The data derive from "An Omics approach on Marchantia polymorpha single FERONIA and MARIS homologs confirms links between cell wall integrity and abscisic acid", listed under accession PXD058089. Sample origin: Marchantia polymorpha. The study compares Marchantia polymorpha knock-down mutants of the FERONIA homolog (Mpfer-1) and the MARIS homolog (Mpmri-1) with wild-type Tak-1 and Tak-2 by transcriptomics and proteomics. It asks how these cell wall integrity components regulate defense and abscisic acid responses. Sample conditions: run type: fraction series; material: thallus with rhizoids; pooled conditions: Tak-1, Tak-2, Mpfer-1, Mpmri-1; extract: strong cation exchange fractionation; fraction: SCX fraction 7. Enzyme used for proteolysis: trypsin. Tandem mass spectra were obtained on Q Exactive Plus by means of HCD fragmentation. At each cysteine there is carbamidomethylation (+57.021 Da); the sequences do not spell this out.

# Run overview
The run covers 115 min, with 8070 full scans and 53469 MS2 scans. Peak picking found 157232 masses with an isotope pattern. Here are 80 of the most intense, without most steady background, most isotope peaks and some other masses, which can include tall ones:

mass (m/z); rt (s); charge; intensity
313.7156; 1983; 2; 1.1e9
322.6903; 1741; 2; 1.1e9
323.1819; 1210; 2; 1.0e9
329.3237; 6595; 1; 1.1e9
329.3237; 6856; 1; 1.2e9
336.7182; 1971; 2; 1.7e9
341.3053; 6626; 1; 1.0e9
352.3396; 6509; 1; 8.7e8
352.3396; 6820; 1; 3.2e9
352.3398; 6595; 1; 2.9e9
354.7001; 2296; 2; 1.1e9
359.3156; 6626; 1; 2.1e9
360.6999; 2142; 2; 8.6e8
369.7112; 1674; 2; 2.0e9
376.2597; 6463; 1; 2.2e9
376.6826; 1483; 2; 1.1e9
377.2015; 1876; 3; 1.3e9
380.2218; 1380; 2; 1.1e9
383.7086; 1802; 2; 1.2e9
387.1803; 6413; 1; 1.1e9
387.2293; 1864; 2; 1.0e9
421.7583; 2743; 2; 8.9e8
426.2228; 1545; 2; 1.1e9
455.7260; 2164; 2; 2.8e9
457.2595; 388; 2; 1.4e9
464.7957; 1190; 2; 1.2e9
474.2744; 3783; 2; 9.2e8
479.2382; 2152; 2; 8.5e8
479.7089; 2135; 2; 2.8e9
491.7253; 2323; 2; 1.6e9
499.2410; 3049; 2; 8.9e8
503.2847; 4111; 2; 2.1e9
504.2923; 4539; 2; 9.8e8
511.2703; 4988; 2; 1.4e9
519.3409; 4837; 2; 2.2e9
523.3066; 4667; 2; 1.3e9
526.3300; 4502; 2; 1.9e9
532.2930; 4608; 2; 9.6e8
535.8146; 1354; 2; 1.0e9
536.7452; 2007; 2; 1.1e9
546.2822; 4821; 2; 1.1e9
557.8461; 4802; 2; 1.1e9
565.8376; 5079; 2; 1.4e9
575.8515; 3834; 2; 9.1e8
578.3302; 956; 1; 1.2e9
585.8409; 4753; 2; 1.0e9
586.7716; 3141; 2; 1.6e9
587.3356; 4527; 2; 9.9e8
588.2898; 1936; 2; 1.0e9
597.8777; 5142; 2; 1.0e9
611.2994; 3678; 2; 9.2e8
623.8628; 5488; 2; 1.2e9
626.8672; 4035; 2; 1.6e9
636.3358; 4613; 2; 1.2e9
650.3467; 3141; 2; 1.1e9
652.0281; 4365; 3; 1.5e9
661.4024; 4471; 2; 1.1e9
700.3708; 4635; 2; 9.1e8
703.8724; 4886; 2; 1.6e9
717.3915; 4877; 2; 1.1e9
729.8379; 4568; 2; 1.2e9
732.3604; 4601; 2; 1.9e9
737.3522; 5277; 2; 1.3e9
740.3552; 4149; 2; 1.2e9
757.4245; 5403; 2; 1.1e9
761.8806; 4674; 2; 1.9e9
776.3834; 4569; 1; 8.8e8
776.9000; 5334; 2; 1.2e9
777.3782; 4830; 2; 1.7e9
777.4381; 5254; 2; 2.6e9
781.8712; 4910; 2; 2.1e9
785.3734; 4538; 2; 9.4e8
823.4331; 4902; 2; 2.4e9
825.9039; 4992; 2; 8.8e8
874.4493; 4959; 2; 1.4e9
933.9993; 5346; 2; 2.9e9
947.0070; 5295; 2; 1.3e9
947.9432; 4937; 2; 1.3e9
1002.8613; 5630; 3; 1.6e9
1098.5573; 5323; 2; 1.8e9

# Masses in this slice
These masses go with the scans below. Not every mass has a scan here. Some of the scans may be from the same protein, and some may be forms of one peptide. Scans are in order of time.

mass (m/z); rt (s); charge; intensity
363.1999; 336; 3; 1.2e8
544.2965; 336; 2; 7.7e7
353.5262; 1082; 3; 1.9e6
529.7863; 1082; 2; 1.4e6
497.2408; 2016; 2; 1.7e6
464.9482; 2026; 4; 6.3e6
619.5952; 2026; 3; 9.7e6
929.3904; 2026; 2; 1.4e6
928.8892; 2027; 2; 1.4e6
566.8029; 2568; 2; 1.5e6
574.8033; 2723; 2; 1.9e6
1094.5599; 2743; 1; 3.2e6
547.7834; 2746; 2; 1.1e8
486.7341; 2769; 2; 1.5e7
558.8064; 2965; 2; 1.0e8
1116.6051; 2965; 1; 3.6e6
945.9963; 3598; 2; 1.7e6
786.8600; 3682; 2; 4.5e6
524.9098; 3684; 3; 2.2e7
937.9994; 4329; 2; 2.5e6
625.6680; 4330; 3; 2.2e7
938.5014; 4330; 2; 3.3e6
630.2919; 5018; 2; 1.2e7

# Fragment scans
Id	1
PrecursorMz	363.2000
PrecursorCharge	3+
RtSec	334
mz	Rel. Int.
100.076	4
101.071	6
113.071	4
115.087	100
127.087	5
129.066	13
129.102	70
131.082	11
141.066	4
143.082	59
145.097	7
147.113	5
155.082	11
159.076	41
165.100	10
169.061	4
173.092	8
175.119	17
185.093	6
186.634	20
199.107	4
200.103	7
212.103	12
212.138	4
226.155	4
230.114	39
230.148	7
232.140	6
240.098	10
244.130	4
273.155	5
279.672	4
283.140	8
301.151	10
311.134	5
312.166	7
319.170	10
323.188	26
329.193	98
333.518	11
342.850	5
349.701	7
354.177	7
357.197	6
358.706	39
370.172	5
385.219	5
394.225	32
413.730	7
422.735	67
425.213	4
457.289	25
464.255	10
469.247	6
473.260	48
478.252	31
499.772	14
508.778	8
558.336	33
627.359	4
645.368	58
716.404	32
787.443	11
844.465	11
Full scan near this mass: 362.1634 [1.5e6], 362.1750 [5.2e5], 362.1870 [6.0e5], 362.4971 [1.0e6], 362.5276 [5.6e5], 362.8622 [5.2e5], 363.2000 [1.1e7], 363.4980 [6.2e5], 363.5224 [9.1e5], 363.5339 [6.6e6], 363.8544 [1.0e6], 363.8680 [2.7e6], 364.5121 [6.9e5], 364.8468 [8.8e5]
Proposed sequence: AATGAASTKPGR (prob. 99%)
From: coproporphyrinogen oxidase (AXG93_1615s1590, A0A176VWI0)
Annotated peaks: int. GA-28 (101.071), a2 (115.087), int. PG-28 (127.087), int. GA (129.066), int. TG-28 (131.082), int. TG-18 (141.066), b2 (143.082), int. AT-28 (145.097), int. PG (155.082), int. TG (159.076), y3^2 (165.100), int. AT (173.092), y1 (175.119), int. GAA (200.103), int. ATG-18 (212.103), int. TK-18 (212.138), int. KP (226.155), int. ATG (230.114), int. TK (230.148), y2 (232.140), b3 (244.130), a4 (273.155), y5^2 (279.672), b4-18 (283.140), b4 (301.151), y3-17 (312.166), y6^2 (323.188), y3 (329.193), y7-18^2 (349.701), b5-18 (354.177), prec-18^3 (357.197), y7^2 (358.706), y8-18^2 (385.219), y8^2 (394.225), y9-18^2 (413.730), y9^2 (422.735), b6-18 (425.213), y4 (457.289), y10-18^2 (464.255), y10^2 (473.260), y11-18^2 (499.772), y11^2 (508.778), y5 (558.336), y6-18 (627.359), y6 (645.368), y7 (716.404), y8 (787.443), y9 (844.465)

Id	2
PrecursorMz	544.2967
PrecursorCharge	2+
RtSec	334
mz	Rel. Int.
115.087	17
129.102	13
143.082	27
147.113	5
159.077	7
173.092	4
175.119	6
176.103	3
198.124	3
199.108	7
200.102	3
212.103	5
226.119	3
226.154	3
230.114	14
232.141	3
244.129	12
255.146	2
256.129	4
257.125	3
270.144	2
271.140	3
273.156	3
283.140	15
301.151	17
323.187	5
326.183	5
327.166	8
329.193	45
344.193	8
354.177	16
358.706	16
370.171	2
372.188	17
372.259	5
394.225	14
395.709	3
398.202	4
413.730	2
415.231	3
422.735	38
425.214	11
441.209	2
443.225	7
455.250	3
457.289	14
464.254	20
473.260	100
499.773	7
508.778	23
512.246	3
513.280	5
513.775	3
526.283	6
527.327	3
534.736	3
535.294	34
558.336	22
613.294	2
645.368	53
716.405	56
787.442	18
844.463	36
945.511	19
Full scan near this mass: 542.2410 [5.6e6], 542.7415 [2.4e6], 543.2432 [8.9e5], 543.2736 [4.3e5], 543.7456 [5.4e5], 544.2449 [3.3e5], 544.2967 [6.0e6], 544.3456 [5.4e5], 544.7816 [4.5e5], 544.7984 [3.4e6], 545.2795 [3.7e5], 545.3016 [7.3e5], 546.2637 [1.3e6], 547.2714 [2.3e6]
Same neutral mass as scan 1, at another charge and at about the same time. The peaks in common include scan 1's y7, y7^2, y8, y8^2, y9, y9^2, y10^2 and y11^2.
Proposed sequence: AATGAASTKPGR (prob. 99%)
From: coproporphyrinogen oxidase (AXG93_1615s1590, A0A176VWI0)
Annotated peaks: a2 (115.087), b2 (143.082), int. TG (159.077), int. AT (173.092), y1 (175.119), int. GAA (200.102), int. ATG-18 (212.103), b3-18 (226.119), int. KP (226.154), int. ATG (230.114), y2 (232.141), b3 (244.129), a4 (273.156), b4-18 (283.140), b4 (301.151), y6^2 (323.187), y3 (329.193), a5 (344.193), b5-18 (354.177), y7^2 (358.706), b5 (372.188), y8^2 (394.225), y9-18^2 (413.730), a6 (415.231), y9^2 (422.735), b6-18 (425.214), b6 (443.225), y4 (457.289), y10-18^2 (464.254), y10^2 (473.260), y11-18^2 (499.773), y11^2 (508.778), b7-18 (512.246), prec-18^2 (535.294), y5 (558.336), b8-18 (613.294), y6 (645.368), y7 (716.405), y8 (787.442), y9 (844.463), y10 (945.511)

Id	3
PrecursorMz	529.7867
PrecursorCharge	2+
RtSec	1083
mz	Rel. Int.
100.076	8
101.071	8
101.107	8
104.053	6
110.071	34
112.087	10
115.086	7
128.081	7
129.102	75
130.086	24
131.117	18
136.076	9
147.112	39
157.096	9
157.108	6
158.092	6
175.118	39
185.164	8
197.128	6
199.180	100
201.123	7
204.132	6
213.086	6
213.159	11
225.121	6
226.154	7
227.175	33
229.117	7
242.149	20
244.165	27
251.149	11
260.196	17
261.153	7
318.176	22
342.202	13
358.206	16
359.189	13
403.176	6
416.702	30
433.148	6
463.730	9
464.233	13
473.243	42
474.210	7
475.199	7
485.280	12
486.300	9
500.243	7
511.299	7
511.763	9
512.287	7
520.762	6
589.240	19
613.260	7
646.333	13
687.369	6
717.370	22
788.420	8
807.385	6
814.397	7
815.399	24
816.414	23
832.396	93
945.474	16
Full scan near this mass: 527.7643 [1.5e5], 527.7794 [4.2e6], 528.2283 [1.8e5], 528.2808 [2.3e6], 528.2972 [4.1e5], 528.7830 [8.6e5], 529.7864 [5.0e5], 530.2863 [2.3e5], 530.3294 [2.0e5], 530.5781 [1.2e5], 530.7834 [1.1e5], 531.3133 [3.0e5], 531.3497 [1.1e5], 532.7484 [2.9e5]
Proposed sequence: LLDACKNPK (prob. 99%)
From: coproporphyrinogen oxidase (AXG93_1615s1590, A0A176VWI0)
Annotated peaks: imm K (101.107), y1-18 (129.102), y1-17 (130.086), y1 (147.112), a2 (199.180), int. LD-28 (201.123), y2-18 (226.154), b2 (227.175), int. LD (229.117), y2 (244.165), b3 (342.202), y3 (358.206), y6^2 (359.189), int. CKN (403.176), y7^2 (416.702), y8-18^2 (464.233), y8^2 (473.243), int. ACKN (474.210), int. DACK (475.199), y4 (486.300), y5 (646.333), y6 (717.370), y7-18 (814.397), b7 (815.399), y7 (832.396), y8 (945.474)

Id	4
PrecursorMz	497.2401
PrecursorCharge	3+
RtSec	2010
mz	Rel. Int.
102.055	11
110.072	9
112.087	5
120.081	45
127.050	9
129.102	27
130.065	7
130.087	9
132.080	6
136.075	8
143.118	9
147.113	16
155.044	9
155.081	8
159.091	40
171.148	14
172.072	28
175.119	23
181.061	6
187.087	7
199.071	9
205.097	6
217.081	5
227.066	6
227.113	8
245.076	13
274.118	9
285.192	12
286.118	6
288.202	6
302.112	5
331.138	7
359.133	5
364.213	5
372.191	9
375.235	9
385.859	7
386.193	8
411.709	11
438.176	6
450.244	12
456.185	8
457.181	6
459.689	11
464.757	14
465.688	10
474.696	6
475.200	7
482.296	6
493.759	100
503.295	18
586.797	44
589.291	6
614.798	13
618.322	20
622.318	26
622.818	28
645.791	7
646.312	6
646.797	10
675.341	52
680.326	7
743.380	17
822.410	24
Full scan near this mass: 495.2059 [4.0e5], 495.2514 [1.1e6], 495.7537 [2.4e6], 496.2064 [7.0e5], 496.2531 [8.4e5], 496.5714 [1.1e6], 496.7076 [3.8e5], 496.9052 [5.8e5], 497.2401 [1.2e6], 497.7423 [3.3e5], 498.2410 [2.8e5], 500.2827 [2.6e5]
Proposed sequence: EDAWSRPGGGGGVSR as its M+2 isotope (prob. 90%)
From: coproporphyrinogen oxidase (AXG93_1615s1590, A0A176VWI0)
Annotated peaks: a1 (102.055), imm R-17 (112.087), imm W (159.091), int. GGG (172.072), y1 (175.119), a2 (217.081), b2-18 (227.066), b2 (245.076), y9^2 (372.191), y10^2 (450.244), y11^2 (493.759), y12^2 (586.797), y13^2 (622.318), y13^2 iso1 (622.818), y9 (743.380)

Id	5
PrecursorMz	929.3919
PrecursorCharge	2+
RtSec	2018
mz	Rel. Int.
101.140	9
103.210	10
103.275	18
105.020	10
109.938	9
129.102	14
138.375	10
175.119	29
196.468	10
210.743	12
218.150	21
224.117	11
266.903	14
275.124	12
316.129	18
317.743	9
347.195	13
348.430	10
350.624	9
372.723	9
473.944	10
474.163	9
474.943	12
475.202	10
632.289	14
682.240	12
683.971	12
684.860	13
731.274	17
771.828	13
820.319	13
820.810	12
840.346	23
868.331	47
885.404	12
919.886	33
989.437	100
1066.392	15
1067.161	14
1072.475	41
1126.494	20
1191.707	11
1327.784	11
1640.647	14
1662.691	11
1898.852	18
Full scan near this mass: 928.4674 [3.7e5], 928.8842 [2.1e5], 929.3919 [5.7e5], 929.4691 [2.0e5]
Proposed sequence: WEYDHHPEEGTEEAK as its M+1 isotope (prob. 90%)
From: coproporphyrinogen oxidase (AXG93_1615s1590, A0A176VWI0)
Annotated peaks: y1-18 (129.102), y2 (218.150), b2 (316.129), y3 (347.195), y11^2 (632.289), b5 (731.274), b13^2 (820.319), a6 (840.346), b6 (868.331), prec-18^2 (919.886), y9 (989.437), y10 (1126.494)

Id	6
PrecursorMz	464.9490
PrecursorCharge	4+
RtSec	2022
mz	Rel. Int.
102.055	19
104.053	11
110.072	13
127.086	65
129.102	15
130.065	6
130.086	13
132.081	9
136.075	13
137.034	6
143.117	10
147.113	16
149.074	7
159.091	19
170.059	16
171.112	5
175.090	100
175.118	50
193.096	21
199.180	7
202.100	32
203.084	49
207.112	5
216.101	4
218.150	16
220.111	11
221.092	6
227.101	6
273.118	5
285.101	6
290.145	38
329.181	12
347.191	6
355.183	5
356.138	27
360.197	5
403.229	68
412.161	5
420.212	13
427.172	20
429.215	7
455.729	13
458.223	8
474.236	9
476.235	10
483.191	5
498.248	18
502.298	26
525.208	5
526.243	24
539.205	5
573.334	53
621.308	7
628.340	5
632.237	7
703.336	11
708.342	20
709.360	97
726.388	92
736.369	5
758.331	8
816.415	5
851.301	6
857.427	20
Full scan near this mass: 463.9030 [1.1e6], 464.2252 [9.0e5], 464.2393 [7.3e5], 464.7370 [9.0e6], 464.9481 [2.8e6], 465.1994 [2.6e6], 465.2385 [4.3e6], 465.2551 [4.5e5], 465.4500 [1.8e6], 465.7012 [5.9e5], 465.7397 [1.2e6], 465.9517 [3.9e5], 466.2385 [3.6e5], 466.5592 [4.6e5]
Proposed sequence: WEYDHHPEEGTEEAK (prob. 90%)
From: coproporphyrinogen oxidase (AXG93_1615s1590, A0A176VWI0)
Annotated peaks: imm E (102.055), imm H (110.072), y1-18 (129.102), y1-17 (130.086), imm Y (136.075), y1 (147.113), imm W (159.091), y2 (218.150), y3-18 (329.181), y3 (347.191), y4-18 (458.223), y4 (476.235)
Apparently also in the isolation window: AM[+15.9949]HAVIDR, charge 2, m/z 464.74; its peaks: y1 (175.118), y2 (290.145), b3 (356.138), y3 (403.229), b4 (427.172), y4 (502.298), b5 (526.243), y5 (573.334), y7 (857.427)

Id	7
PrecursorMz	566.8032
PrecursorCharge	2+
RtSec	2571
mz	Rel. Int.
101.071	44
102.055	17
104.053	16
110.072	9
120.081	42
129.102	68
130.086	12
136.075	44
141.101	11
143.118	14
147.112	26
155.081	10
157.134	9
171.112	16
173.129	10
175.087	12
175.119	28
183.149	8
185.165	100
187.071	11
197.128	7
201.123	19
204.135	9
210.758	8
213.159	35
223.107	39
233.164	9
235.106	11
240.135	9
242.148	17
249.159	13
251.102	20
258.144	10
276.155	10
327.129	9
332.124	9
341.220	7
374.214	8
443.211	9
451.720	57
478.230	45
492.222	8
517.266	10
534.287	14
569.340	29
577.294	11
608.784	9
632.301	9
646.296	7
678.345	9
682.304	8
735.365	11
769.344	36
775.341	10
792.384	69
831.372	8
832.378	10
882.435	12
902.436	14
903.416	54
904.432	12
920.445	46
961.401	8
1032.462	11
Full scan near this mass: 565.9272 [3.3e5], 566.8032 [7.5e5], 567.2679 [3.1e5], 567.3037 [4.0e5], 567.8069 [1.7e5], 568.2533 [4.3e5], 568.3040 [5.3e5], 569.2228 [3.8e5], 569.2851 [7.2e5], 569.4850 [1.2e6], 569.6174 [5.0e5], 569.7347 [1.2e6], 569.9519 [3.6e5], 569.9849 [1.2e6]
Proposed sequence: VLQGGTVW[+15.9949]EK (prob. 90%)
From: coproporphyrinogen oxidase (AXG93_1615s1590, A0A176VWI0)
Annotated peaks: imm Q (101.071), imm E (102.055), y1-18 (129.102), y1-17 (130.086), y1 (147.112), int. TV-28 (173.129), a2 (185.165), int. TV (201.123), b2 (213.159), int. LQ (242.148), y2-18 (258.144), y2 (276.155), int. W[+15.9949]E (332.124), b3 (341.220), y8-18^2 (451.720), y3 (478.230), y9^2 (517.266), y4 (577.294), y5 (678.345), y6 (735.365), y7 (792.384), y8-18 (902.436), y8-17 (903.416), y8 (920.445)

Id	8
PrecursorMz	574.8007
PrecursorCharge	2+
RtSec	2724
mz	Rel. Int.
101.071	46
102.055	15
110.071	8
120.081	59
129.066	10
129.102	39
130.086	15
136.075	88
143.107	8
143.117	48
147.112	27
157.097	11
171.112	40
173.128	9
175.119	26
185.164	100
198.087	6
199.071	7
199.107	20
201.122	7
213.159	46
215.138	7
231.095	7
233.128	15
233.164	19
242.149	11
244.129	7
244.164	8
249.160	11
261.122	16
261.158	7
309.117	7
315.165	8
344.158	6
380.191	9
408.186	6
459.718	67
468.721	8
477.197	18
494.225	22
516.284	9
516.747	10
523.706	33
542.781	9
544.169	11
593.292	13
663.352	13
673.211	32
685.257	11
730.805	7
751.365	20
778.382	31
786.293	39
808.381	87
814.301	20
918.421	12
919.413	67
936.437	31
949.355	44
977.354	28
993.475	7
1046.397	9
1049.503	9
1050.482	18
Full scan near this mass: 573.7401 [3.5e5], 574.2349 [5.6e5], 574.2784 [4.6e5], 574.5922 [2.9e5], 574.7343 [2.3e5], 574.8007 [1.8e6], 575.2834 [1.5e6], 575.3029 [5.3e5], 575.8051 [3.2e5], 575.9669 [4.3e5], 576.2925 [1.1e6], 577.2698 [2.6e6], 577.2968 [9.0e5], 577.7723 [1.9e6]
Compared with scan 7, this peptide measures about 16.00 Da heavier. Shared peaks include that scan's b2 and y1. Shifted by that mass: that scan's y3 to 494.225, y4 to 593.292, y6 to 751.365, y7 to 808.381, y8 to 936.437.
Proposed sequence: VLQGGTVW[+31.9898]EK (prob. 90%)
From: coproporphyrinogen oxidase (AXG93_1615s1590, A0A176VWI0)
Annotated peaks: imm Q (101.071), imm E (102.055), y1-18 (129.102), y1-17 (130.086), y1 (147.112), a2 (185.164), b2 (213.159), int. GGTV (315.165), int. QGGT (344.158), y8-18^2 (459.718), y8^2 (468.721), y3-17 (477.197), y3 (494.225), y9-17^2 (516.747), y4 (593.292), y6 (751.365), y7 (808.381), y8-18 (918.421), y8-17 (919.413), y8 (936.437)

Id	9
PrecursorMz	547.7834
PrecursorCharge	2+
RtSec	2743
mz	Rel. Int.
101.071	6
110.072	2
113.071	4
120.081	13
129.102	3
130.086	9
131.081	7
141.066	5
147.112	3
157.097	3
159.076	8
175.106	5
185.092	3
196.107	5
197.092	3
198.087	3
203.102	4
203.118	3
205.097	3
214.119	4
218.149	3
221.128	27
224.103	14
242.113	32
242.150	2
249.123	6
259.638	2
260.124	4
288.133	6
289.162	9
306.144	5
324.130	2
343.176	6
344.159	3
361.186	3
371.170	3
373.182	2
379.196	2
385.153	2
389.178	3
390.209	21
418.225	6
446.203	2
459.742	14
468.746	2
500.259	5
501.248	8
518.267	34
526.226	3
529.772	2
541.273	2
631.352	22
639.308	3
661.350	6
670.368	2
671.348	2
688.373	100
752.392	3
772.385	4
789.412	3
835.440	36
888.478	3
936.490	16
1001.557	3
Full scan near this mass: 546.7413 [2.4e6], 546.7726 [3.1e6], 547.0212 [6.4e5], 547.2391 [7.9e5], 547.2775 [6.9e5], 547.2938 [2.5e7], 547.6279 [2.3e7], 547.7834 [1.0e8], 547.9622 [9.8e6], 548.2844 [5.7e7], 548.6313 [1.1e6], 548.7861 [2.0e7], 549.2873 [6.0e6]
Proposed sequence: GTTFGLQTGGR (prob. 99%)
From: coproporphyrinogen oxidase (AXG93_1615s1590, A0A176VWI0)
Annotated peaks: imm Q (101.071), imm F (120.081), a2 (131.081), b2-18 (141.066), b2 (159.076), int. FG (205.097), int. TF-28 (221.128), b3-18 (242.113), int. LQ (242.150), int. TF (249.123), y5^2 (259.638), b3 (260.124), int. TFG-18 (288.133), y3 (289.162), int. TFG (306.144), int. QTGG (344.159), y4-17 (373.182), b4-18 (389.178), y4 (390.209), y8^2 (418.225), b5-18 (446.203), y9-18^2 (459.742), y9^2 (468.746), y5-18 (500.259), y5 (518.267), y6 (631.352), y7-18 (670.368), y7-17 (671.348), y7 (688.373), y8 (835.440), y9 (936.490)
Apparently also in the isolation window: TTEGHLLVQSEQVAK, charge 3, m/z 547.29; its peaks: y1 (147.112), b2 (203.102), y2 (218.149), b5 (526.226), b6 (639.308), y6 (661.350), b7 (752.392), y7 (789.412), y8 (888.478), y9 (1001.557)

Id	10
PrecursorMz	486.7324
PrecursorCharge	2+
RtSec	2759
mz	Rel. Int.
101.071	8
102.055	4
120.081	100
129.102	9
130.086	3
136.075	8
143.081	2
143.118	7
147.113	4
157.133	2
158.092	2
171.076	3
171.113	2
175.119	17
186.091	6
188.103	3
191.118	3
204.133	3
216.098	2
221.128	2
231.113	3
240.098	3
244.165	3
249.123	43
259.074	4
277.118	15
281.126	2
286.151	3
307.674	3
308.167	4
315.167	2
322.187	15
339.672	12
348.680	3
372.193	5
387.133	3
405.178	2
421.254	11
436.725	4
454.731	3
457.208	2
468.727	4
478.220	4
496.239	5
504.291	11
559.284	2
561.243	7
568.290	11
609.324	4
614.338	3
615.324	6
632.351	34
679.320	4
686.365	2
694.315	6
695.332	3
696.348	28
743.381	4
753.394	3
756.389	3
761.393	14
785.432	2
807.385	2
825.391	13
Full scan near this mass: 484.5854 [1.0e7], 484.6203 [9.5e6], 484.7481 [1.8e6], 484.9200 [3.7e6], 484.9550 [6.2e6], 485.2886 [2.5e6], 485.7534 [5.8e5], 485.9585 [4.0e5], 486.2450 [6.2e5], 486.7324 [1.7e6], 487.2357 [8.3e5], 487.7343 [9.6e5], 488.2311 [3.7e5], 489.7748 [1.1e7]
Proposed sequence: FEQM[+15.9949]VFR (prob. 99%)
From: coproporphyrinogen oxidase (AXG93_1615s1590, A0A176VWI0)
Annotated peaks: imm Q (101.071), imm E (102.055), imm F (120.081), y1-17 (158.092), y1 (175.119), a2 (249.123), b2 (277.118), y2 (322.187), y5^2 (348.680), b3 (405.178), y3 (421.254), prec-64^2 (454.731), prec-17^2 (478.220), y4-64 (504.291), y4 (568.290), y5-64 (632.351), y5-17 (679.320), y5 (696.348), y6-64 (761.393), y6-18 (807.385), y6 (825.391)

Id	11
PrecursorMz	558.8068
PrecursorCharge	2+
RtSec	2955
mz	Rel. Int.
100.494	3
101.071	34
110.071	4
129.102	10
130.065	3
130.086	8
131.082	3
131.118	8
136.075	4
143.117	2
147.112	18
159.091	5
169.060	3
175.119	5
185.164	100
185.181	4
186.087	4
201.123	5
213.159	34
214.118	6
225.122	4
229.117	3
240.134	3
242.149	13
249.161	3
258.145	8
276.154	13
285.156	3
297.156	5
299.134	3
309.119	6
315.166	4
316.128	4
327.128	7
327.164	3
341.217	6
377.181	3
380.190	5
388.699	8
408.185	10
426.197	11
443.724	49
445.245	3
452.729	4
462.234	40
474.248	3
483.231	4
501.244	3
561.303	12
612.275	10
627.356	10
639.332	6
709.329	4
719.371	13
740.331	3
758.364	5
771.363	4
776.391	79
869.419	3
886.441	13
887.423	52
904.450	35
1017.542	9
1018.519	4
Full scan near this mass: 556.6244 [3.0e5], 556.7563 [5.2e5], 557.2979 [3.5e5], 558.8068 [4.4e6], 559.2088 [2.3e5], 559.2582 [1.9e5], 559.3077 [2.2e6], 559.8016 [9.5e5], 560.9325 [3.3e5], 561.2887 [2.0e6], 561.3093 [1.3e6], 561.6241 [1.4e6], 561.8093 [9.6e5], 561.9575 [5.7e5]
Compared with scan 7, the neutral mass is about 15.99 Da lighter. Recurring here: that scan's b2, b3, y1 and y2. Moved by the same mass: scan 7's y3 to 462.234, y4 to 561.303, y6 to 719.371, y7 to 776.391, y8 to 904.450.
Proposed sequence: VLQGGTVWEK (prob. 99%)
From: coproporphyrinogen oxidase (AXG93_1615s1590, A0A176VWI0)
Annotated peaks: imm Q (101.071), y1-18 (129.102), y1-17 (130.086), y1 (147.112), imm W (159.091), a2 (185.164), int. QG (186.087), int. TV (201.123), b2 (213.159), int. LQ (242.149), y2-18 (258.145), y2 (276.154), int. GGTV (315.166), int. WE (316.128), b3 (341.217), y7-17^2 (380.190), y7^2 (388.699), y8-18^2 (443.724), y8^2 (452.729), y3 (462.234), y4 (561.303), y6 (719.371), y7 (776.391), y8-18 (886.441), y8-17 (887.423), y8 (904.450), y9 (1017.542)

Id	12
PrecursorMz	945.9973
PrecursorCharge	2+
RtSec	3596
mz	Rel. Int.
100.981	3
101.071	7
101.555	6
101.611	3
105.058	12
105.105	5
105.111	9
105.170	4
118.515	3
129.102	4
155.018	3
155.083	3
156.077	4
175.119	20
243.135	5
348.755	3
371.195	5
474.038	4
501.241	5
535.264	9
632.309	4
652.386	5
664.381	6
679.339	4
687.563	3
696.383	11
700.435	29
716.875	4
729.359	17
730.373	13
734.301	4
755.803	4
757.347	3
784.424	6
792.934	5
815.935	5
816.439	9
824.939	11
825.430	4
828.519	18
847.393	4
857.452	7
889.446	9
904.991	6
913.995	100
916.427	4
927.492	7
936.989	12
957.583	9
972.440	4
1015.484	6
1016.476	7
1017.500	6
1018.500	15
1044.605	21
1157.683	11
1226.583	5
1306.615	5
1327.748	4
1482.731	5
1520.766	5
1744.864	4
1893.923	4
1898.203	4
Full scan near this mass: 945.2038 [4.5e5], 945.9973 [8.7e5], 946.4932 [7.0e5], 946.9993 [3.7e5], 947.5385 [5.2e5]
Proposed sequence: IEQESM[+15.9949]LSEKPTTLLR (prob. 99%)
From: coproporphyrinogen oxidase (AXG93_1615s1590, A0A176VWI0)
Annotated peaks: imm Q (101.071), y1 (175.119), b2 (243.135), b3 (371.195), y12-64^2 (664.381), y12^2 (696.383), y6 (700.435), b6 (734.301), y14-64^2 (792.934), y14-18^2 (815.935), y14-18^2 iso1 (816.439), y14^2 (824.939), y7 (828.519), b7 (847.393), y15-64^2 (857.452), y15^2 (889.446), prec-64^2 (913.995), prec-18^2 (936.989), y8 (957.583), y9 (1044.605), y10 (1157.683)
Apparently also in the isolation window: DRGTAPSTQTPGGPYQQPPSTPSPGGHQVYPPPPQGH, charge 4, m/z 944.70; its peaks: y1 (156.077), b5 (501.241), y5 (535.264), b10 (1015.484), b13 (1226.583)

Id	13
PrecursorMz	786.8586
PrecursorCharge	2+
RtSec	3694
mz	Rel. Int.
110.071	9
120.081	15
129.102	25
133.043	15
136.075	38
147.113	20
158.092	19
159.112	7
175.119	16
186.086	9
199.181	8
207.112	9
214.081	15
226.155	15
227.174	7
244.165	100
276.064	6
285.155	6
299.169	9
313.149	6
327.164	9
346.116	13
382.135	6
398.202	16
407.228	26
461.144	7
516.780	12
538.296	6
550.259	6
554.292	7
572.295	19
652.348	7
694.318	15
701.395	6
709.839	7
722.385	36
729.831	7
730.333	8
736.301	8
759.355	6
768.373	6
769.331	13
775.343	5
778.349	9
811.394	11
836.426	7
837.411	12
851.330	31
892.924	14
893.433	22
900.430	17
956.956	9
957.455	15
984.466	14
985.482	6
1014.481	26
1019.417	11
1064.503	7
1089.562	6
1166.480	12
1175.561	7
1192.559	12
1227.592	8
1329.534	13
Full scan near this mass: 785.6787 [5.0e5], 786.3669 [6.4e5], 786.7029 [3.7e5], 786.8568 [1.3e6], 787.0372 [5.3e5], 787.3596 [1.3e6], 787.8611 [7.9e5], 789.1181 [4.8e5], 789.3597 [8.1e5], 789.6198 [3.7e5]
Proposed sequence: NACDKFDPAFYPK (prob. 99%)
From: coproporphyrinogen oxidase (AXG93_1615s1590, A0A176VWI0)
Annotated peaks: imm F (120.081), y1-18 (129.102), imm C(cam) (133.043), imm Y (136.075), y1 (147.113), a2 (158.092), b2 (186.086), y2-18 (226.155), y2 (244.165), int. CD (276.064), b3 (346.116), y3 (407.228), b4 (461.144), y4 (554.292), y11^2 (694.318), y6 (722.385), y12^2 (729.831), y12^2 iso1 (730.333), b6 (736.301), prec-17^2 (778.349), y7 (837.411), b7 (851.330), y8 (984.466), b9 (1019.417), b10 (1166.480), y10 (1227.592), b11 (1329.534)

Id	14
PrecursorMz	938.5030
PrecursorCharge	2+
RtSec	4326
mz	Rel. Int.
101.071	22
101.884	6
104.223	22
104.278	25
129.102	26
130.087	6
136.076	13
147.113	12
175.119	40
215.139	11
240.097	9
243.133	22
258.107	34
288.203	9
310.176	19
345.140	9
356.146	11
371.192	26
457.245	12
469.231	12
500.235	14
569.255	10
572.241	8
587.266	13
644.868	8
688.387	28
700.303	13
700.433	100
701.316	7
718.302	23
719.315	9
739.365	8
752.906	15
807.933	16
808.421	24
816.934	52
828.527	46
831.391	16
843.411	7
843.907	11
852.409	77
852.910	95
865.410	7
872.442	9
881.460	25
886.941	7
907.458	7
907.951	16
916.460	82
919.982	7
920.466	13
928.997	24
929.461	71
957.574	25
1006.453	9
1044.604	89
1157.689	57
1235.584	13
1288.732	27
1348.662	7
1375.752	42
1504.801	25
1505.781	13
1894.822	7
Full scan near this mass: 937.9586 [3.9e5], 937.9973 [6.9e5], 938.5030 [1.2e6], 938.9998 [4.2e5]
Proposed sequence: IEQESMLSEKPTTLLR as its M+1 isotope (prob. 99%)
From: coproporphyrinogen oxidase (AXG93_1615s1590, A0A176VWI0)
Annotated peaks: imm Q (101.071), y1 (175.119), a2 (215.139), int. EQ-18 (240.097), b2 (243.133), int. EQ (258.107), y2 (288.203), int. QES (345.140), b3 (371.192), b4 (500.235), b5-18 (569.255), b5 (587.266), y11^2 (644.868), y12^2 (688.387), b6-18 (700.303), y6 (700.433), b6 (718.302), y13^2 (752.906), y14-18^2 (807.933), y14-17^2 (808.421), y14^2 (816.934), y7 (828.527), b7 (831.391), y15-18^2 (872.442), y15^2 (881.460), prec-18^2 (928.997), y8 (957.574), y9 (1044.604), y10 (1157.689), y11 (1288.732), y12 (1375.752), y13 (1504.801)

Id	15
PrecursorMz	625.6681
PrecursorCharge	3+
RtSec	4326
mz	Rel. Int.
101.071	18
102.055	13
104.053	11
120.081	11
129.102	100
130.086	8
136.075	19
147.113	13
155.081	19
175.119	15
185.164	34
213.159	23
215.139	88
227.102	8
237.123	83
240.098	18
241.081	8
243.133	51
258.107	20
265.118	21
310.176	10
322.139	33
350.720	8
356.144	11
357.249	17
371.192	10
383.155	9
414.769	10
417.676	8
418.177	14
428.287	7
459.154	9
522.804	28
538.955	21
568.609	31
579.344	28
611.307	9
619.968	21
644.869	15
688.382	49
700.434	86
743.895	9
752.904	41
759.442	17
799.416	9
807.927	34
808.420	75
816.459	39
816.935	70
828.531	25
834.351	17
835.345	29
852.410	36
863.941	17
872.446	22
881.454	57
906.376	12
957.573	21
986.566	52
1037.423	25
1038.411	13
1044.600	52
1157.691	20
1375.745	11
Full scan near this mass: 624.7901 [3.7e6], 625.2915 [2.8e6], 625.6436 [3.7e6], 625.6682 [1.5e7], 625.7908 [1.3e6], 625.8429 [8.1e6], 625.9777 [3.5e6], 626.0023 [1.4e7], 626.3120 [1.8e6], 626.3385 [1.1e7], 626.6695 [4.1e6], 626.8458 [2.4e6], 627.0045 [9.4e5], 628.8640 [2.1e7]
Against scan 12, the neutral mass is about 16.00 Da lighter. Shared peaks include scan 12's b2, b3, y1, y6, y7, y8, y9 and y10. Shifted by that mass, divided by the ion's charge: that scan's y12^2 to 688.382, y14^2 to 816.935, y15^2 to 881.454.
Proposed sequence: IEQESMLSEKPTTLLR (prob. 99%)
From: coproporphyrinogen oxidase (AXG93_1615s1590, A0A176VWI0)
Annotated peaks: imm Q (101.071), imm E (102.055), imm M (104.053), y1 (175.119), a2 (215.139), int. EQ-18 (240.098), b2 (243.133), int. EQ (258.107), y6^2 (350.720), b3 (371.192), y7^2 (414.769), y9^2 (522.804), y10^2 (579.344), y11^2 (644.869), y12^2 (688.382), y6 (700.434), y13-18^2 (743.895), y13^2 (752.904), y14-18^2 (807.927), y14-17^2 (808.420), y14^2 (816.935), y7 (828.531), y15-18^2 (872.446), y15^2 (881.454), y8 (957.573), y9 (1044.600), y10 (1157.691), y12 (1375.745)
Apparently also in the isolation window: TYGLGPYAAPIK, charge 2, m/z 625.84; its peaks: y1 (147.113), b2 (265.118), b3 (322.139), y3 (357.249), y4 (428.287), y7 (759.442), y8 (816.459), y10 (986.566)

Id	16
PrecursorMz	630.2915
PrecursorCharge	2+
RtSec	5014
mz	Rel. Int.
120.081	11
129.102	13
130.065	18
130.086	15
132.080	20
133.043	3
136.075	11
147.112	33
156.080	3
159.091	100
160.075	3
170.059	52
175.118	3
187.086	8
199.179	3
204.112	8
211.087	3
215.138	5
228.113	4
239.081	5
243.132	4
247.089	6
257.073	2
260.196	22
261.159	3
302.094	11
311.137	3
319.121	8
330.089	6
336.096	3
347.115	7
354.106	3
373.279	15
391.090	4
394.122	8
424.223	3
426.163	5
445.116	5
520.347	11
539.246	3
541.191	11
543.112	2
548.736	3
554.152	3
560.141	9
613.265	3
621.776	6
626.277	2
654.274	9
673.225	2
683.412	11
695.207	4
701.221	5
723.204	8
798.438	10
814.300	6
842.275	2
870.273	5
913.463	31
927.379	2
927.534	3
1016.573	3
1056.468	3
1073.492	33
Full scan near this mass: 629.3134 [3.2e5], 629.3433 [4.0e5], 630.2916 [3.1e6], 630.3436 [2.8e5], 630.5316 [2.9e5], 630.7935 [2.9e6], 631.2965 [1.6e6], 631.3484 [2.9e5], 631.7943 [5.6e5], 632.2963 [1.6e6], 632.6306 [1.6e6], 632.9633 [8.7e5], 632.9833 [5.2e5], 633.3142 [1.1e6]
Proposed sequence: WCDDYFLIK (prob. 99%)
From: coproporphyrinogen oxidase (AXG93_1615s1590, A0A176VWI0)
Annotated peaks: imm F (120.081), y1-18 (129.102), y1-17 (130.086), imm C(cam) (133.043), imm Y (136.075), y1 (147.112), imm W (159.091), y2 (260.196), int. FL (261.159), int. YF (311.137), a2 (319.121), b2 (347.115), y3 (373.279), int. CDD (391.090), int. DDY (394.122), int. YFL (424.223), int. DYF (426.163), y4 (520.347), int. DYFL (539.246), int. DDYF (541.191), int. CDDY (554.152), prec-17^2 (621.776), y5 (683.412), y6 (798.438), y7 (913.463), y8-17 (1056.468), y8 (1073.492)

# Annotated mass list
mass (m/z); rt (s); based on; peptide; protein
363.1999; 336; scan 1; AATGAASTKPGR; coproporphyrinogen oxidase (A0A176VWI0)
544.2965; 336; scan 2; AATGAASTKPGR; coproporphyrinogen oxidase (A0A176VWI0)
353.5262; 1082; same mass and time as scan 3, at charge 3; LLDACKNPK; coproporphyrinogen oxidase (A0A176VWI0)
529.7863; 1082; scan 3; LLDACKNPK; coproporphyrinogen oxidase (A0A176VWI0)
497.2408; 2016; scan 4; EDAWSRPGGGGGVSR as its M+2 isotope; coproporphyrinogen oxidase (A0A176VWI0)
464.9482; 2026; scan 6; WEYDHHPEEGTEEAK; coproporphyrinogen oxidase (A0A176VWI0)
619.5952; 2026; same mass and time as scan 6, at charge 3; WEYDHHPEEGTEEAK; coproporphyrinogen oxidase (A0A176VWI0)
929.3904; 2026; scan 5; WEYDHHPEEGTEEAK as its M+1 isotope; coproporphyrinogen oxidase (A0A176VWI0)
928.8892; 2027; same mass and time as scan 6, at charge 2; WEYDHHPEEGTEEAK; coproporphyrinogen oxidase (A0A176VWI0)
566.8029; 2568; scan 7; VLQGGTVW[+15.9949]EK; coproporphyrinogen oxidase (A0A176VWI0)
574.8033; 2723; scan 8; VLQGGTVW[+31.9898]EK; coproporphyrinogen oxidase (A0A176VWI0)
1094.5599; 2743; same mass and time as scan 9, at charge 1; GTTFGLQTGGR; coproporphyrinogen oxidase (A0A176VWI0)
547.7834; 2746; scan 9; GTTFGLQTGGR; coproporphyrinogen oxidase (A0A176VWI0)
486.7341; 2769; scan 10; FEQM[+15.9949]VFR; coproporphyrinogen oxidase (A0A176VWI0)
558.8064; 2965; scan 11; VLQGGTVWEK; coproporphyrinogen oxidase (A0A176VWI0)
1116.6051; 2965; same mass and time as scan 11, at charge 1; VLQGGTVWEK; coproporphyrinogen oxidase (A0A176VWI0)
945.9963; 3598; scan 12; IEQESM[+15.9949]LSEKPTTLLR; coproporphyrinogen oxidase (A0A176VWI0)
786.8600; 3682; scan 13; NACDKFDPAFYPK; coproporphyrinogen oxidase (A0A176VWI0)
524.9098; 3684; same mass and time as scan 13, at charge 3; NACDKFDPAFYPK; coproporphyrinogen oxidase (A0A176VWI0)
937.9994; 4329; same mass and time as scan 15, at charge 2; IEQESMLSEKPTTLLR; coproporphyrinogen oxidase (A0A176VWI0)
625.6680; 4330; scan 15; IEQESMLSEKPTTLLR; coproporphyrinogen oxidase (A0A176VWI0)
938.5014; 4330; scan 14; IEQESMLSEKPTTLLR as its M+1 isotope; coproporphyrinogen oxidase (A0A176VWI0)
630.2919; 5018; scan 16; WCDDYFLIK; coproporphyrinogen oxidase (A0A176VWI0)

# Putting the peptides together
- Scans 1, 2, 3, 4, 5, 6, 7, 8, 9, 10, 11, 12, 13, 14, 15 and 16: 10 peptides of coproporphyrinogen oxidase (AXG93_1615s1590, A0A176VWI0). These scans cover residues 87-102, 117-123, 142-166, 185-196, 267-279, 283-291, 367-377 and 391-414 of its 418 residues.